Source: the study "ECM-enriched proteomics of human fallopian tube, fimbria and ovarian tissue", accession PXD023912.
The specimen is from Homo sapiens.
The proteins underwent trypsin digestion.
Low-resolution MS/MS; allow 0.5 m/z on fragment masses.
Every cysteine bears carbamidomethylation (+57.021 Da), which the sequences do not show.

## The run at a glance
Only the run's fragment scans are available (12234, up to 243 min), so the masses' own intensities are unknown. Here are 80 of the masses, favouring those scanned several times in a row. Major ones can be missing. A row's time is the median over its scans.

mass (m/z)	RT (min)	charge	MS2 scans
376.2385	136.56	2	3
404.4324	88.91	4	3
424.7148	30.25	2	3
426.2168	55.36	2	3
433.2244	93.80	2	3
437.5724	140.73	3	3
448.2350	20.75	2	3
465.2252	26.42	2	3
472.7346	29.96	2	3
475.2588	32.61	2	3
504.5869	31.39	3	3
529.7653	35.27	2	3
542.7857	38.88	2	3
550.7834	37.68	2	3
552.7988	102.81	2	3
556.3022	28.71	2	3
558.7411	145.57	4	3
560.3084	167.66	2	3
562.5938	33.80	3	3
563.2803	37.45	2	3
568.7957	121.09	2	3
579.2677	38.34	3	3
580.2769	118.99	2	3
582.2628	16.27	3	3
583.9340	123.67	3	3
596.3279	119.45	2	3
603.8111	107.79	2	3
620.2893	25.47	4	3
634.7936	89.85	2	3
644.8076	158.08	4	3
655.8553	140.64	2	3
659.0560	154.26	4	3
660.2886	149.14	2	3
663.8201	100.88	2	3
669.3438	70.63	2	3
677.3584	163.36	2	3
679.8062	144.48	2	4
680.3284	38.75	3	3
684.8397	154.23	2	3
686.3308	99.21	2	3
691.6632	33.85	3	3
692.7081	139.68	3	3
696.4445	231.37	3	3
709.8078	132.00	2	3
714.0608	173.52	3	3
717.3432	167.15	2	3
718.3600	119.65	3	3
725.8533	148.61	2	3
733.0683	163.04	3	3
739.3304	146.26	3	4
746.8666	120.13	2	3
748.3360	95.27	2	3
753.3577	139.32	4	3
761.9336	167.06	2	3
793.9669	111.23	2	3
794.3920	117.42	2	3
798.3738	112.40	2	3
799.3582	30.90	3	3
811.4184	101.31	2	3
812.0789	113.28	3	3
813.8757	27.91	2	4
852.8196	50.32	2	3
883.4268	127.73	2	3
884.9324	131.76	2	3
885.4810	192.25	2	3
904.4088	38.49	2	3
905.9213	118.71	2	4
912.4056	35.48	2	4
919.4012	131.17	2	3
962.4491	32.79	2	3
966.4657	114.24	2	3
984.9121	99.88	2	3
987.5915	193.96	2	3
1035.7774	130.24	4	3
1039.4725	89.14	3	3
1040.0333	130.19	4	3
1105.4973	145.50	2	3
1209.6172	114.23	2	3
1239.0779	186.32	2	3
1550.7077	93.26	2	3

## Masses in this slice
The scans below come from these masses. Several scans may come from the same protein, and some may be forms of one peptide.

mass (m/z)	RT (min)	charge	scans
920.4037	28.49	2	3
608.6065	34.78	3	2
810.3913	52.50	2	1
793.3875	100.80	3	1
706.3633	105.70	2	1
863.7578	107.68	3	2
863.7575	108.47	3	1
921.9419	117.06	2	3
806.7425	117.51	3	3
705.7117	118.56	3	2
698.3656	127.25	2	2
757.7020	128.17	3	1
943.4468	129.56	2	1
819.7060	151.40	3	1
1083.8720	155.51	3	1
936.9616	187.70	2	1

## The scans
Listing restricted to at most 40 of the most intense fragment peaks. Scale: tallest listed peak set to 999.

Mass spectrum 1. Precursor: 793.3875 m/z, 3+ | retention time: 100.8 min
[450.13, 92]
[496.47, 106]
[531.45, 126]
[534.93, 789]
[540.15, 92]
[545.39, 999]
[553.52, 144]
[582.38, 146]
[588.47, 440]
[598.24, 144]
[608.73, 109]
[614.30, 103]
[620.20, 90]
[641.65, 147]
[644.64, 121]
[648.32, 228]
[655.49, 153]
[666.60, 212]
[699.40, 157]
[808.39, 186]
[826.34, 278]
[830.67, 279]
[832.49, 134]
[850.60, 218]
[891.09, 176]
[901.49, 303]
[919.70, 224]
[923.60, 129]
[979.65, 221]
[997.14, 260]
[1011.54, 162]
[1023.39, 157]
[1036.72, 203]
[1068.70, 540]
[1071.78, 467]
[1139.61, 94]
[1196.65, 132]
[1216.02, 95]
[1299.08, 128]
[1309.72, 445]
Proposed peptides: unknown

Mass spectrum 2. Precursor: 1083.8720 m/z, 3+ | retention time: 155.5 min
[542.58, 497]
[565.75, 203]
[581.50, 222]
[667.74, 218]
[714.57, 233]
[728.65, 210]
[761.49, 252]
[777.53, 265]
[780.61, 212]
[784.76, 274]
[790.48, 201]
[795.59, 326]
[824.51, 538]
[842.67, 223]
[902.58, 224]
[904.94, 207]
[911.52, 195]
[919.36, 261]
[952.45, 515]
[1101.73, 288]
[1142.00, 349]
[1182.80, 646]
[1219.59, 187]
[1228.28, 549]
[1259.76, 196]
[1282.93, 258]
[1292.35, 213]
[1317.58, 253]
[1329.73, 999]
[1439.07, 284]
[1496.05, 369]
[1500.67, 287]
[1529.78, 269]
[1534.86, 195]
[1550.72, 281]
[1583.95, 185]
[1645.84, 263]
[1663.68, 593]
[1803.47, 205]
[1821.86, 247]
Proposed peptides: {"VTYMTAQGDPEEEVIGTVM(ox)VPGSQNNLLLK": "more likely than not, 75%", "VTYMTAQGDPEEEVIGTVMVP(ox)GSQNNLLLK": "less likely, 15%"}
Source protein: Collagen alpha-1(XIV) chain (COL14A1, Q05707)
Peak labels (best match):
714.57 → y(6)
842.67 → y(7)
542.58 → y(10)++
1182.80 → y(11)
1329.73 → y(12)
1529.78 → y(14)
1142.00 → y(21)++
1228.28 → y(23)++
1292.35 → y(24)++
795.59 → b(7)
1550.72 → b(14)
1663.68 → b(15)
1821.86 → b(17)
1439.07 → b(27)++
1496.05 → b(28)++
824.51 → y(7)-H2O
777.53 → b(7)-H2O
1645.84 → b(15)-H2O
902.58 → b(17)-H2O++
1259.76 → b(24)-H2O++
911.52 → b(17)++ or y(8)-H2O

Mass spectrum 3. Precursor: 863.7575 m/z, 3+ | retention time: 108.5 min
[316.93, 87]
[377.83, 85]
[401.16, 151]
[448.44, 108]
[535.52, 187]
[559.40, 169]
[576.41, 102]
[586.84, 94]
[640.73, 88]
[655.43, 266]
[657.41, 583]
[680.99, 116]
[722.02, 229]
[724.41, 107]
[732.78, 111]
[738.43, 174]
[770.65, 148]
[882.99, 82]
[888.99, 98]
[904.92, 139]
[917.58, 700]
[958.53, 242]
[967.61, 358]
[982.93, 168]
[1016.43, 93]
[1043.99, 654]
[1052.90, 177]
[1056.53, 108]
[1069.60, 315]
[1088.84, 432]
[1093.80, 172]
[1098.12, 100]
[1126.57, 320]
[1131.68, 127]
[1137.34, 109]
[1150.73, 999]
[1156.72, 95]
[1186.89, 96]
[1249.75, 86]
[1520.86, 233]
Proposed peptides: {"GSDGSVGPVGPAGPIGSAGPP(ox)GFP(ox)GAP(ox)GPK": "less likely, 35%"}
Source protein: Collagen alpha-2(I) chain (COL1A2, P08123), if the peptide is right
Peak labels:
655.43 → y(7)
1069.60 → y(11)
535.52 → y(11)++
1126.57 → y(12)
888.99 → y(20)++
917.58 → y(21)++
1093.80 → y(25)++
1137.34 → y(26)++
657.41 → b(8)
732.78 → b(18)++
1520.86 → b(19)
1052.90 → b(25)++
1088.84 → b(26)++
1156.72 → y(27)-H2O++
738.43 → b(9)-H2O
1043.99 → y(24)++ or b(25)-H2O++

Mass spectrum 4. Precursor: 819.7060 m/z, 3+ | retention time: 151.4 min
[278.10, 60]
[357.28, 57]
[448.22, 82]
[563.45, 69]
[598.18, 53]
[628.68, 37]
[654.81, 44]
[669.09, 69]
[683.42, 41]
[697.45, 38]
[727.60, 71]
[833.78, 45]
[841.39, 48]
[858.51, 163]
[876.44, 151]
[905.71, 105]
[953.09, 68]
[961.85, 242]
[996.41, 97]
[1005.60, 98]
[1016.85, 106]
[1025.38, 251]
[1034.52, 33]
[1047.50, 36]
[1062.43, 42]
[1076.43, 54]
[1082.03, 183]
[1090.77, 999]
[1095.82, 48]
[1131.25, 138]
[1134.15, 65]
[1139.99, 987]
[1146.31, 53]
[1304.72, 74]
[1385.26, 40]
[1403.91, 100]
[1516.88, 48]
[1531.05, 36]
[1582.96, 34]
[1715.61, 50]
Proposed peptides: {"TGPCFTVISNQMCQGQLSGIVC": "highly likely, 90%"}
Source protein: Fibrillin-1 (FBN1, P35555)
Peak labels:
278.10 → y(2)
448.22 → y(4)
876.44 → b(8)
669.09 → b(12)++
841.39 → b(15)++
905.71 → b(16)++
961.85 → b(17)++
1005.60 → b(18)++
1090.77 → b(20)++
1139.99 → b(21)++
858.51 → b(8)-H2O
953.09 → b(17)-H2O++
996.41 → b(18)-H2O++
1131.25 → b(21)-H2O++
1025.38 → b(19)-H2O++ or b(19)-NH3++

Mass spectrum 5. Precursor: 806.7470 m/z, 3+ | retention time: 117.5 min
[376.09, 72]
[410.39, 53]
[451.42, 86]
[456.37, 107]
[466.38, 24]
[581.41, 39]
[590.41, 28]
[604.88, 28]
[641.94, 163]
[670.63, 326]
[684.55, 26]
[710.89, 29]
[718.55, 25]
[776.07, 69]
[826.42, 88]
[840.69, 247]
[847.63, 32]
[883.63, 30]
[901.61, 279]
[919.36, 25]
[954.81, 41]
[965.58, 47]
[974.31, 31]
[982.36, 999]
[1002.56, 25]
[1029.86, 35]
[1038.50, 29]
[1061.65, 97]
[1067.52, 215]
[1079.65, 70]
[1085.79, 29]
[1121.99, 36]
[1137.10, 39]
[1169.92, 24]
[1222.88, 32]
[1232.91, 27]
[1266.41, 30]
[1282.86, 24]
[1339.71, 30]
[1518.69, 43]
Proposed peptides: {"GEVGLP(ox)GLSGPVGPP(ox)GNP(ox)GANGLTGAK": "less likely, 35%", "GEVGLP(ox)GLSGPVGP(ox)PGNP(ox)GANGLTGAK": "less likely, 5%"}
Source protein: Collagen alpha-2(I) chain (COL1A2, P08123), if the peptide is right
Peak labels (best match):
376.09 → y(4)
901.61 → y(10)
451.42 → y(10)++
1282.86 → y(14)
641.94 → y(14)++
1339.71 → y(15)
670.63 → y(15)++
840.69 → y(19)++
982.36 → y(22)++
1038.50 → y(23)++
1067.52 → y(24)++
456.37 → b(5)
826.42 → b(9)
1079.65 → b(12)
965.58 → b(22)++
710.89 → y(16)-H2O++
1061.65 → b(12)-H2O

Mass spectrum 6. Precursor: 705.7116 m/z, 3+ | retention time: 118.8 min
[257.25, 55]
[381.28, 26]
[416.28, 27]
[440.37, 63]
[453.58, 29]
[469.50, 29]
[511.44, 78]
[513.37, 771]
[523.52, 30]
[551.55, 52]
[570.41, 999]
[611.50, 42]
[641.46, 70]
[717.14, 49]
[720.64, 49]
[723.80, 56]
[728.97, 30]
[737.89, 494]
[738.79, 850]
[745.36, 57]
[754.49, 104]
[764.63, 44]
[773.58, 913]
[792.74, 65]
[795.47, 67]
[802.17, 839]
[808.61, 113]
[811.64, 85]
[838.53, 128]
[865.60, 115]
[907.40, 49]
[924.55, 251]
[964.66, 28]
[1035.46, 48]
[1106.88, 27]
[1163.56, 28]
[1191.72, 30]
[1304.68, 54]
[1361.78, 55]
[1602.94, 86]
Proposed peptides: {"GLP(ox)GVAGAVGEP(ox)GPLGIAGPP(ox)GAR": "more likely than not, 70%"}
Source protein: Collagen alpha-2(I) chain (COL1A2, P08123), if the peptide is right
Peak labels:
416.28 → y(4)
513.37 → y(5)
257.25 → y(5)++
570.41 → y(6)
641.46 → y(7)
754.49 → y(8)
811.64 → y(9)
738.79 → y(16)++
838.53 → y(19)++
440.37 → b(5)
795.47 → b(10)
1304.68 → b(15)
1361.78 → b(16)
737.89 → b(17)++
773.58 → b(18)++
1602.94 → b(19)
802.17 → b(19)++
720.64 → b(9)-H2O
728.97 → b(17)-H2O++
764.63 → b(18)-H2O++
611.50 → a(8)
924.55 → b(11) or y(10)

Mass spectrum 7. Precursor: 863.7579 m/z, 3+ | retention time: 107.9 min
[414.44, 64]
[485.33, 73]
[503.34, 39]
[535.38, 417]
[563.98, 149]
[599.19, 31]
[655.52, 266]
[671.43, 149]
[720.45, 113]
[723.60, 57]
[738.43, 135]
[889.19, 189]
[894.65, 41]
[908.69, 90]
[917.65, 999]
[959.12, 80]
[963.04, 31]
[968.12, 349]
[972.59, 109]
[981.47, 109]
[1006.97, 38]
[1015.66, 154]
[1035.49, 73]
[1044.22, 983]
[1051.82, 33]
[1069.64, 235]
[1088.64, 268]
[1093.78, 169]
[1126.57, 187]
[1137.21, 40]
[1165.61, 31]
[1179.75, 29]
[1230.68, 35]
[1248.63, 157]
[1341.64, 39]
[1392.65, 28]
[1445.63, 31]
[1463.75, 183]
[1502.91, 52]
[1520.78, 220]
Proposed peptides: {"GSDGSVGPVGPAGPIGSAGPP(ox)GFP(ox)GAP(ox)GPK": "more likely than not, 70%"}
Source protein: Collagen alpha-2(I) chain (COL1A2, P08123), if the peptide is right
Peak labels:
414.44 → y(4)
485.33 → y(5)
655.52 → y(7)
972.59 → y(10)
1069.64 → y(11)
535.38 → y(11)++
1126.57 → y(12)
563.98 → y(12)++
1341.64 → y(15)
671.43 → y(15)++
889.19 → y(20)++
917.65 → y(21)++
1044.22 → y(24)++
1093.78 → y(25)++
1137.21 → y(26)++
1165.61 → y(27)++
503.34 → b(6)
981.47 → b(12)
1248.63 → b(15)
1392.65 → b(17)
1463.75 → b(18)
1520.78 → b(19)
894.65 → b(22)++
968.12 → b(23)++
1088.64 → b(26)++
1179.75 → y(13)-H2O
908.69 → y(21)-H2O++
738.43 → b(9)-H2O
1230.68 → b(15)-H2O
723.60 → b(18)-H2O++
959.12 → b(23)-H2O++
1015.66 → y(23)++ or b(24)-H2O++

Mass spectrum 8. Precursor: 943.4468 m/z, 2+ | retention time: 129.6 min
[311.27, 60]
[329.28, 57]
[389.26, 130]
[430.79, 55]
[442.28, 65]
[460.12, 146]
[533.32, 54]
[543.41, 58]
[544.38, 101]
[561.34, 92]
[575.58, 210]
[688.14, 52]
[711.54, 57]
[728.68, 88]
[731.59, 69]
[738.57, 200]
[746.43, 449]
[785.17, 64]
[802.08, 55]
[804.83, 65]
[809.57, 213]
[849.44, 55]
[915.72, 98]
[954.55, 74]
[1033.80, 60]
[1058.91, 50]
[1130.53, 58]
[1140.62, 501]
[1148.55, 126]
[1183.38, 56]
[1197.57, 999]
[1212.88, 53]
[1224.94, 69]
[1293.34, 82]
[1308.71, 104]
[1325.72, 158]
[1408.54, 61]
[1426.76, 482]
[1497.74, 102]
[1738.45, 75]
Proposed peptides: {"(carb)-DTSITQGPSFAYGELEK": "highly likely, 85%"}
Source protein: Isoform 3 of Myosin-11 (MYH11, P35749-3) (or a close relative)
Peak labels:
389.26 → y(3)
738.57 → y(6)
809.57 → y(7)
1140.62 → y(10)
1197.57 → y(11)
1325.72 → y(12)
1426.76 → y(13)
460.12 → b(4)
561.34 → b(5)
746.43 → b(7)
1148.55 → b(11)
1497.74 → b(14)
1308.71 → y(12)-NH3
329.28 → b(3)-H2O
442.28 → b(4)-H2O
543.41 → b(5)-H2O
544.38 → b(5)-NH3
1130.53 → b(11)-H2O
533.32 → a(5)

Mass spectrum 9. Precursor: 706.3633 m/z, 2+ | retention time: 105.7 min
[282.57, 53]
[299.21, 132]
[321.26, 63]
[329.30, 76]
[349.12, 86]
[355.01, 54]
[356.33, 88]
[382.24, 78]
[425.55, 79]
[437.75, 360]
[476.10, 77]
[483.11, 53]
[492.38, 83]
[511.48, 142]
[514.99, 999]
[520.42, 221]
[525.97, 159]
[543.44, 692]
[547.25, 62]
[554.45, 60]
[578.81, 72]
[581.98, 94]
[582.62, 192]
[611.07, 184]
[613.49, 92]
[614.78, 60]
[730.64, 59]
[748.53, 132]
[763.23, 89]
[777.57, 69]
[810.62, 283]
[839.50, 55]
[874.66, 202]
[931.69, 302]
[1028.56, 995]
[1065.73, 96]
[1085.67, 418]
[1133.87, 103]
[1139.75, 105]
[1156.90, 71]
Proposed peptides: {"GVGLGPGPMGLM(ox)GPR": "less likely, 25%", "GVGLGPGPM(ox)GLMGPR": "less likely, 10%"}
Source protein: Collagen alpha-2(I) chain (COL1A2, P08123), if the peptide is right
Peak labels (best match):
329.30 → y(3)
777.57 → y(7)
874.66 → y(8)
437.75 → y(8)++
931.69 → y(9)
1028.56 → y(10)
514.99 → y(10)++
1085.67 → y(11)
543.44 → y(11)++
520.42 → b(7)-H2O
748.53 → b(9)-H2O
1065.73 → b(12)-H2O
299.21 → a(4)
356.33 → a(5)

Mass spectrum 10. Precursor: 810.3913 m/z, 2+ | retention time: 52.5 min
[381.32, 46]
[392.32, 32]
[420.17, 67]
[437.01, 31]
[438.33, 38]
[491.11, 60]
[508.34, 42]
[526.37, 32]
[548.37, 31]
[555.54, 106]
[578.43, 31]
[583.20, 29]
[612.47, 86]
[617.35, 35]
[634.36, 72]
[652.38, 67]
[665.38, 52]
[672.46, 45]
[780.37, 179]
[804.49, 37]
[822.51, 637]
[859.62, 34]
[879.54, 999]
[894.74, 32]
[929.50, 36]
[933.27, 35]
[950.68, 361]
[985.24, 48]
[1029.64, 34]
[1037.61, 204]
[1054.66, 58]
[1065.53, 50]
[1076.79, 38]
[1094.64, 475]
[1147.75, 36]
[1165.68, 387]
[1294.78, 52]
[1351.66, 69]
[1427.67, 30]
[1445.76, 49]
Proposed peptides: {"GPNGEAGSAGPP(ox)GPP(ox)GLR": "more likely than not, 65%", "GPNGEAGSAGP(ox)PGPP(ox)GLR": "less likely, 5%"}
Source protein: Collagen alpha-2(I) chain (COL1A2, P08123), if the peptide is right
Peak labels (best match):
555.54 → y(5)
612.47 → y(6)
822.51 → y(8)
879.54 → y(9)
950.68 → y(10)
1037.61 → y(11)
1094.64 → y(12)
1165.68 → y(13)
1294.78 → y(14)
1351.66 → y(15)
526.37 → b(6)
1065.53 → b(13)
1445.76 → b(17)
804.49 → y(8)-H2O
1147.75 → y(13)-H2O
438.33 → b(5)-NH3
508.34 → b(6)-H2O
652.38 → b(8)-H2O
780.37 → b(10)-H2O
1427.67 → b(17)-H2O

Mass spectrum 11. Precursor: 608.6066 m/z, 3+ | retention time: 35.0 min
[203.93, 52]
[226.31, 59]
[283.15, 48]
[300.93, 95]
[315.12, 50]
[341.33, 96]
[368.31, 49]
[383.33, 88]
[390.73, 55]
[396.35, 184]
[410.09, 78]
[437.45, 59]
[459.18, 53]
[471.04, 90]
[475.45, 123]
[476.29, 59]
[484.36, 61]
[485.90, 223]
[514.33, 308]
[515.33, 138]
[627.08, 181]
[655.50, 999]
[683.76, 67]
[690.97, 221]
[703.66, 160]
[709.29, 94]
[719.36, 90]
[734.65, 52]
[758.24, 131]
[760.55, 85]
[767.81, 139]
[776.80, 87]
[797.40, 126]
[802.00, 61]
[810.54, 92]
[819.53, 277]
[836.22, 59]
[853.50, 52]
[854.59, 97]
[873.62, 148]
Proposed peptides: {"GEP(ox)GSAGPQGPP(ox)GPSGEEGK": "more likely than not, 70%", "GEP(ox)GSAGPQGPPGP(ox)SGEEGK": "less likely, 5%"}
Source protein: Collagen alpha-2(I) chain (COL1A2, P08123), if the peptide is right
Peak labels (best match):
703.66 → y(7)
760.55 → y(8)
873.62 → y(9)
437.45 → y(9)++
485.90 → y(10)++
514.33 → y(11)++
627.08 → y(13)++
655.50 → y(14)++
690.97 → y(15)++
734.65 → y(16)++
819.53 → y(18)++
797.40 → b(9)
854.59 → b(10)
802.00 → b(18)-H2O++

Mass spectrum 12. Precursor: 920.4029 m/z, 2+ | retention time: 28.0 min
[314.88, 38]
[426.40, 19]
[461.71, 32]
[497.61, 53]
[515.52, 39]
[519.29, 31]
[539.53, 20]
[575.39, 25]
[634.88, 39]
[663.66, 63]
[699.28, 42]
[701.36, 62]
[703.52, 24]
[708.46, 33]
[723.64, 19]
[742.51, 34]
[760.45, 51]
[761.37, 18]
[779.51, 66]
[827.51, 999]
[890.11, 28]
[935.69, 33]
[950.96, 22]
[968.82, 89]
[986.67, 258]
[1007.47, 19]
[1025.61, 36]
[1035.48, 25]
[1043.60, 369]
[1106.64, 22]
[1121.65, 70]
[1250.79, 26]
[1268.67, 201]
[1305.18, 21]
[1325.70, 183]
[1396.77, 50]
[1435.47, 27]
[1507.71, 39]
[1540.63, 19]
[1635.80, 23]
Proposed peptides: {"GEP(ox)GSAGPQGP(ox)P(ox)GPSGEEGK": "about even, 45%", "GEP(ox)GSAGPQGPP(ox)GP(ox)SGEEGK": "less likely, 25%"}
Source protein: Collagen alpha-2(I) chain (COL1A2, P08123), if the peptide is right
Peak labels (best match):
519.29 → y(5)
703.52 → y(7)
760.45 → y(8)
986.67 → y(10)
1043.60 → y(11)
1268.67 → y(13)
634.88 → y(13)++
1325.70 → y(14)
663.66 → y(14)++
1396.77 → y(15)
827.51 → y(18)++
1507.71 → b(17)
1025.61 → y(11)-H2O
1250.79 → y(13)-H2O
1635.80 → y(18)-H2O
426.40 → b(5)-H2O
779.51 → b(9)-H2O
761.37 → y(8) M+1

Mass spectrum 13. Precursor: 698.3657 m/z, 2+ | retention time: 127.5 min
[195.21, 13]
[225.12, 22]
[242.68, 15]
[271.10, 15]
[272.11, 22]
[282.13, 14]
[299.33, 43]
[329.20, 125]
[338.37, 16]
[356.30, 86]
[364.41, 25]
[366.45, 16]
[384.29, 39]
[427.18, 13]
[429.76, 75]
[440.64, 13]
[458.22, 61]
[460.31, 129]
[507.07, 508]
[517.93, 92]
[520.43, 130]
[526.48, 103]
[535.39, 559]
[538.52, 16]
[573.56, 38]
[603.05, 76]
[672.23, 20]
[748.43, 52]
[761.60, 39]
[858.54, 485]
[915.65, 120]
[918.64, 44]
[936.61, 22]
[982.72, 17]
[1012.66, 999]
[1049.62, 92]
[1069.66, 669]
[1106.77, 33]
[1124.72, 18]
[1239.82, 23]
Proposed peptides: {"GVGLGPGPMGLMGPR": "almost certain, 99%"}
Source protein: Collagen alpha-2(I) chain (COL1A2, P08123)
Peak labels:
272.11 → y(2)
329.20 → y(3)
460.31 → y(4)
573.56 → y(5)
761.60 → y(7)
858.54 → y(8)
429.76 → y(8)++
915.65 → y(9)
458.22 → y(9)++
1012.66 → y(10)
507.07 → y(10)++
1069.66 → y(11)
535.39 → y(11)++
1239.82 → y(13)
384.29 → b(5)
538.52 → b(7)
936.61 → b(11)
1124.72 → b(13)
520.43 → b(7)-H2O
748.43 → b(9)-H2O
918.64 → b(11)-H2O
1049.62 → b(12)-H2O
1106.77 → b(13)-H2O
299.33 → a(4)
356.30 → a(5)

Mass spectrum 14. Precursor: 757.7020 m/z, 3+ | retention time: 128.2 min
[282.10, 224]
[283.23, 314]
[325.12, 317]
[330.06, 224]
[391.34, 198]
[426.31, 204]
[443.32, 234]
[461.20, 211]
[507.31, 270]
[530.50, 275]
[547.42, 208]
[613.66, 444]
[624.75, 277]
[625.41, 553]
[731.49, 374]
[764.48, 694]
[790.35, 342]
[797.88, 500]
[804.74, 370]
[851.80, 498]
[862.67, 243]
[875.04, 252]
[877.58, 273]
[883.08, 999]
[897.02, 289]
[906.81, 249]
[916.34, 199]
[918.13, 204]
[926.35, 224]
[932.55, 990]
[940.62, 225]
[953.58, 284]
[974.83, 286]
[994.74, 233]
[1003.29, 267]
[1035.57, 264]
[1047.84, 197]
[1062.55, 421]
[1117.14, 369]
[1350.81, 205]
Proposed peptides: {"FTVISNQMCQGQLSGIVCTK": "highly likely, 90%"}
Source protein: Fibrillin-1 (FBN1, P35555)
Peak labels:
507.31 → y(4)
764.48 → y(7)
877.58 → y(8)
1350.81 → y(12)
862.67 → y(15)++
461.20 → b(4)
790.35 → b(7)
797.88 → b(14)++
883.08 → b(16)++
932.55 → b(17)++
391.34 → y(3)-NH3
897.02 → y(16)-H2O++
953.58 → y(17)-H2O++
443.32 → b(4)-H2O
624.75 → b(11)-H2O++
1062.55 → y(10) or y(19)++

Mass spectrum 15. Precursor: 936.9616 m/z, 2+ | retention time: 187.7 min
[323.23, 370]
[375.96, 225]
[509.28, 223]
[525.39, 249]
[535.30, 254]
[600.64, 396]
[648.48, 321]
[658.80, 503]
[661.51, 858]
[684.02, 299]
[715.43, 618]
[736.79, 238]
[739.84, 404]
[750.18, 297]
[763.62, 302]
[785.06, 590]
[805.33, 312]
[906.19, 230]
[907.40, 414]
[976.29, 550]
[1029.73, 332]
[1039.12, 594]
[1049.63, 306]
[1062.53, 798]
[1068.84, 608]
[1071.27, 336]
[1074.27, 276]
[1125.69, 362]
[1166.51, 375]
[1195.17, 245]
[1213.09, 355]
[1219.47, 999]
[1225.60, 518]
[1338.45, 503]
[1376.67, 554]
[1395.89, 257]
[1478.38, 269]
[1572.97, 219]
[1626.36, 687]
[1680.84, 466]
Proposed peptides: {"(carb)-IFASQASGFSDALTGMVK": "about even, 40%"}
Source protein: Collagen alpha-1(XIV) chain (COL14A1, Q05707), if the peptide is right
Peak labels:
535.30 → y(5)
648.48 → y(6)
1068.84 → y(10)
1125.69 → y(11)
750.18 → y(15)++
661.51 → b(6)
805.33 → b(8)
1225.60 → b(12)

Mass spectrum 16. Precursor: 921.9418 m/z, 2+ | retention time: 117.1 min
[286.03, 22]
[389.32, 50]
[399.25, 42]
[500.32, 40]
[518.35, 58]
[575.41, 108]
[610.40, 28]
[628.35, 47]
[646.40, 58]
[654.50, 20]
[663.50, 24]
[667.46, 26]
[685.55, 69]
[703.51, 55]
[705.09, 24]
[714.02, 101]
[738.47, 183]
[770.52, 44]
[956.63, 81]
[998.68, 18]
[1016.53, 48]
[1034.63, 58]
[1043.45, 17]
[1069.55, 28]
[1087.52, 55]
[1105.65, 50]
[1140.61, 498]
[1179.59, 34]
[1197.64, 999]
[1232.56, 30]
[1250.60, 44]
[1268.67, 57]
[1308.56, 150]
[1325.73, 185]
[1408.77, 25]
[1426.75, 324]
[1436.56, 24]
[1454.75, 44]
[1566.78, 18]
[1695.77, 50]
Relative to scan 8, the neutral mass is about 43.01 Da lighter. Recurring here: scan 8's y(6), y(10), y(11) and y(13). Shifted by that mass: that scan's b(7) to 703.51, b(11) to 1105.65, b(14) to 1454.75.
Proposed peptides: {"DTSITQGPSFAYGELEK": "almost certain, 99%"}
Source protein: Isoform 3 of Myosin-11 (MYH11, P35749-3) (or a close relative)
Peak labels:
575.41 → y(5)
738.47 → y(6)
956.63 → y(8)
1140.61 → y(10)
1197.64 → y(11)
663.50 → y(12)++
1426.75 → y(13)
714.02 → y(13)++
770.52 → y(14)++
646.40 → b(6)
703.51 → b(7)
1034.63 → b(10)
1105.65 → b(11)
1268.67 → b(12)
1454.75 → b(14)
1179.59 → y(11)-H2O
1408.77 → y(13)-H2O
705.09 → y(13)-H2O++
399.25 → b(4)-H2O
500.32 → b(5)-H2O
628.35 → b(6)-H2O
685.55 → b(7)-H2O
1016.53 → b(10)-H2O
1087.52 → b(11)-H2O
1250.60 → b(12)-H2O
1308.56 → b(13)-NH3
1325.73 → y(12) or b(13)

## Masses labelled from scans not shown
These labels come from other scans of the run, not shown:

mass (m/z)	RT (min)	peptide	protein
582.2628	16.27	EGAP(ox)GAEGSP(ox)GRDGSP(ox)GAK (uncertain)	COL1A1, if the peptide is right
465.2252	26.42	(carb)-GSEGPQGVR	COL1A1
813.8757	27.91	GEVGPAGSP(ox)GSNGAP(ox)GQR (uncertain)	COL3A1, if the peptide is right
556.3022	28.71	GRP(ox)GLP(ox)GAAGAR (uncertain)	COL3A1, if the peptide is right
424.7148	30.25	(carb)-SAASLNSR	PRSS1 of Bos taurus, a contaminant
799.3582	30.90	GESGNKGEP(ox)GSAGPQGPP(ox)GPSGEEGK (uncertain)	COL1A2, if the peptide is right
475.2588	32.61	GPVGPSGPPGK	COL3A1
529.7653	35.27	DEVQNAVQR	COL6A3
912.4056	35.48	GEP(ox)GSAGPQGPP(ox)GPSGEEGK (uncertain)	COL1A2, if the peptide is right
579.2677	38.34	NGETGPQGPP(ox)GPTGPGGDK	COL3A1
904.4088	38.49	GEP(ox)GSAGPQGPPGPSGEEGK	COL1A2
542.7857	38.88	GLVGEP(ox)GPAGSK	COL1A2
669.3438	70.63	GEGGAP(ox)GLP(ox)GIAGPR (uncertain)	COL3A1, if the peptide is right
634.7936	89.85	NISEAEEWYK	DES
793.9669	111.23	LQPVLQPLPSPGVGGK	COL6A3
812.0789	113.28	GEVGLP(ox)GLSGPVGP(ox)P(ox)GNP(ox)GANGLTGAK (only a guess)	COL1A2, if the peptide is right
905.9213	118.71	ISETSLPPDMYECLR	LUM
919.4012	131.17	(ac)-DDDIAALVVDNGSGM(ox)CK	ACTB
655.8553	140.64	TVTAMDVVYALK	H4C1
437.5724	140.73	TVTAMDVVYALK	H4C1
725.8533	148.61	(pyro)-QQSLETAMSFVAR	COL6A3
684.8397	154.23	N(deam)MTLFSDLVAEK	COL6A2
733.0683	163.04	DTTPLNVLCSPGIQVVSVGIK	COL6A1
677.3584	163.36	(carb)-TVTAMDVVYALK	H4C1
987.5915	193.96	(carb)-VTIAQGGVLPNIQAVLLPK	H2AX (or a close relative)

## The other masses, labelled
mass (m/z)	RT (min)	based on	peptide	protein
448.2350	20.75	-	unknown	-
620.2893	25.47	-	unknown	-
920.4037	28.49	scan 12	GEP(ox)GSAGPQGP(ox)P(ox)GPSGEEGK (only a guess)	COL1A2, if the peptide is right
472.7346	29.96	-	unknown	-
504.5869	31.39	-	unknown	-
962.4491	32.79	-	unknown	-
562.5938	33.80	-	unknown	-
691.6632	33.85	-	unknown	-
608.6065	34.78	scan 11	GEP(ox)GSAGPQGPP(ox)GPSGEEGK (uncertain)	COL1A2, if the peptide is right
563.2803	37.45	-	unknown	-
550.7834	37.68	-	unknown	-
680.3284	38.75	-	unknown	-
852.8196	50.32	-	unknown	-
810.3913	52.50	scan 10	GPNGEAGSAGPP(ox)GPP(ox)GLR (uncertain)	COL1A2, if the peptide is right
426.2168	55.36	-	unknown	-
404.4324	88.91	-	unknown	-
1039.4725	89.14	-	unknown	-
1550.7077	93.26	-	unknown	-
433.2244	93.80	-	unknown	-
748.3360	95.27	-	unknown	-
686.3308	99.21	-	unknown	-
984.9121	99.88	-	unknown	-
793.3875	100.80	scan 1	unknown	-
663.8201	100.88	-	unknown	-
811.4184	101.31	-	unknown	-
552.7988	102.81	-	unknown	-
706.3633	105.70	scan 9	GVGLGPGPMGLM(ox)GPR (only a guess)	COL1A2, if the peptide is right
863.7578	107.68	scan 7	GSDGSVGPVGPAGPIGSAGPP(ox)GFP(ox)GAP(ox)GPK (uncertain)	COL1A2, if the peptide is right
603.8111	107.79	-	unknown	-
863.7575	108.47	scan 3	GSDGSVGPVGPAGPIGSAGPP(ox)GFP(ox)GAP(ox)GPK (only a guess)	COL1A2, if the peptide is right
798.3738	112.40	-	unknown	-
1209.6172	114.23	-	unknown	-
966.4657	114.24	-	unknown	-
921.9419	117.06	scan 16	DTSITQGPSFAYGELEK	MYH11 (or a close relative)
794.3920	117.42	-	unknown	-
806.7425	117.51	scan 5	GEVGLP(ox)GLSGPVGPP(ox)GNP(ox)GANGLTGAK (only a guess)	COL1A2, if the peptide is right
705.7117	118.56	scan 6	GLP(ox)GVAGAVGEP(ox)GPLGIAGPP(ox)GAR (uncertain)	COL1A2, if the peptide is right
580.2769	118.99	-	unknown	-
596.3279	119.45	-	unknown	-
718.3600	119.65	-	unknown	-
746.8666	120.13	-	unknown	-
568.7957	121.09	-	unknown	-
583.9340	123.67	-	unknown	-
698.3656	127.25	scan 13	GVGLGPGPMGLMGPR	COL1A2
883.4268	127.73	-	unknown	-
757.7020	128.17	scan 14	FTVISNQMCQGQLSGIVCTK	FBN1
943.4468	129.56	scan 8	(carb)-DTSITQGPSFAYGELEK	MYH11 (or a close relative)
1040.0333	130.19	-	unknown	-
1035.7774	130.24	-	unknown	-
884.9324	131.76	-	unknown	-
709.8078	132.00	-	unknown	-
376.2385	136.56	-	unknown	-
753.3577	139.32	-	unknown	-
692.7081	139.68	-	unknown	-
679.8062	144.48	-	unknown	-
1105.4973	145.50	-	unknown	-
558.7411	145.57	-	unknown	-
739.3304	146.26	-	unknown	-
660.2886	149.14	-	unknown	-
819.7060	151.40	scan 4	TGPCFTVISNQMCQGQLSGIVC	FBN1
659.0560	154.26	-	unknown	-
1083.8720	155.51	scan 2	VTYMTAQGDPEEEVIGTVM(ox)VPGSQNNLLLK (site uncertain)	COL14A1
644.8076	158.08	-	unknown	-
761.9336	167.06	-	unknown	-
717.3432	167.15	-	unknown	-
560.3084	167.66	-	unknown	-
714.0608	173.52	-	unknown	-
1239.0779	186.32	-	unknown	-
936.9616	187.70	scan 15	(carb)-IFASQASGFSDALTGMVK (only a guess)	COL14A1, if the peptide is right
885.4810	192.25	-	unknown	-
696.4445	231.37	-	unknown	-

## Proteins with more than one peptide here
- Scans 4 and 14: 2 peptides of Fibrillin-1 (FBN1, P35555). These scans cover residues 183-206 of its 2871 residues.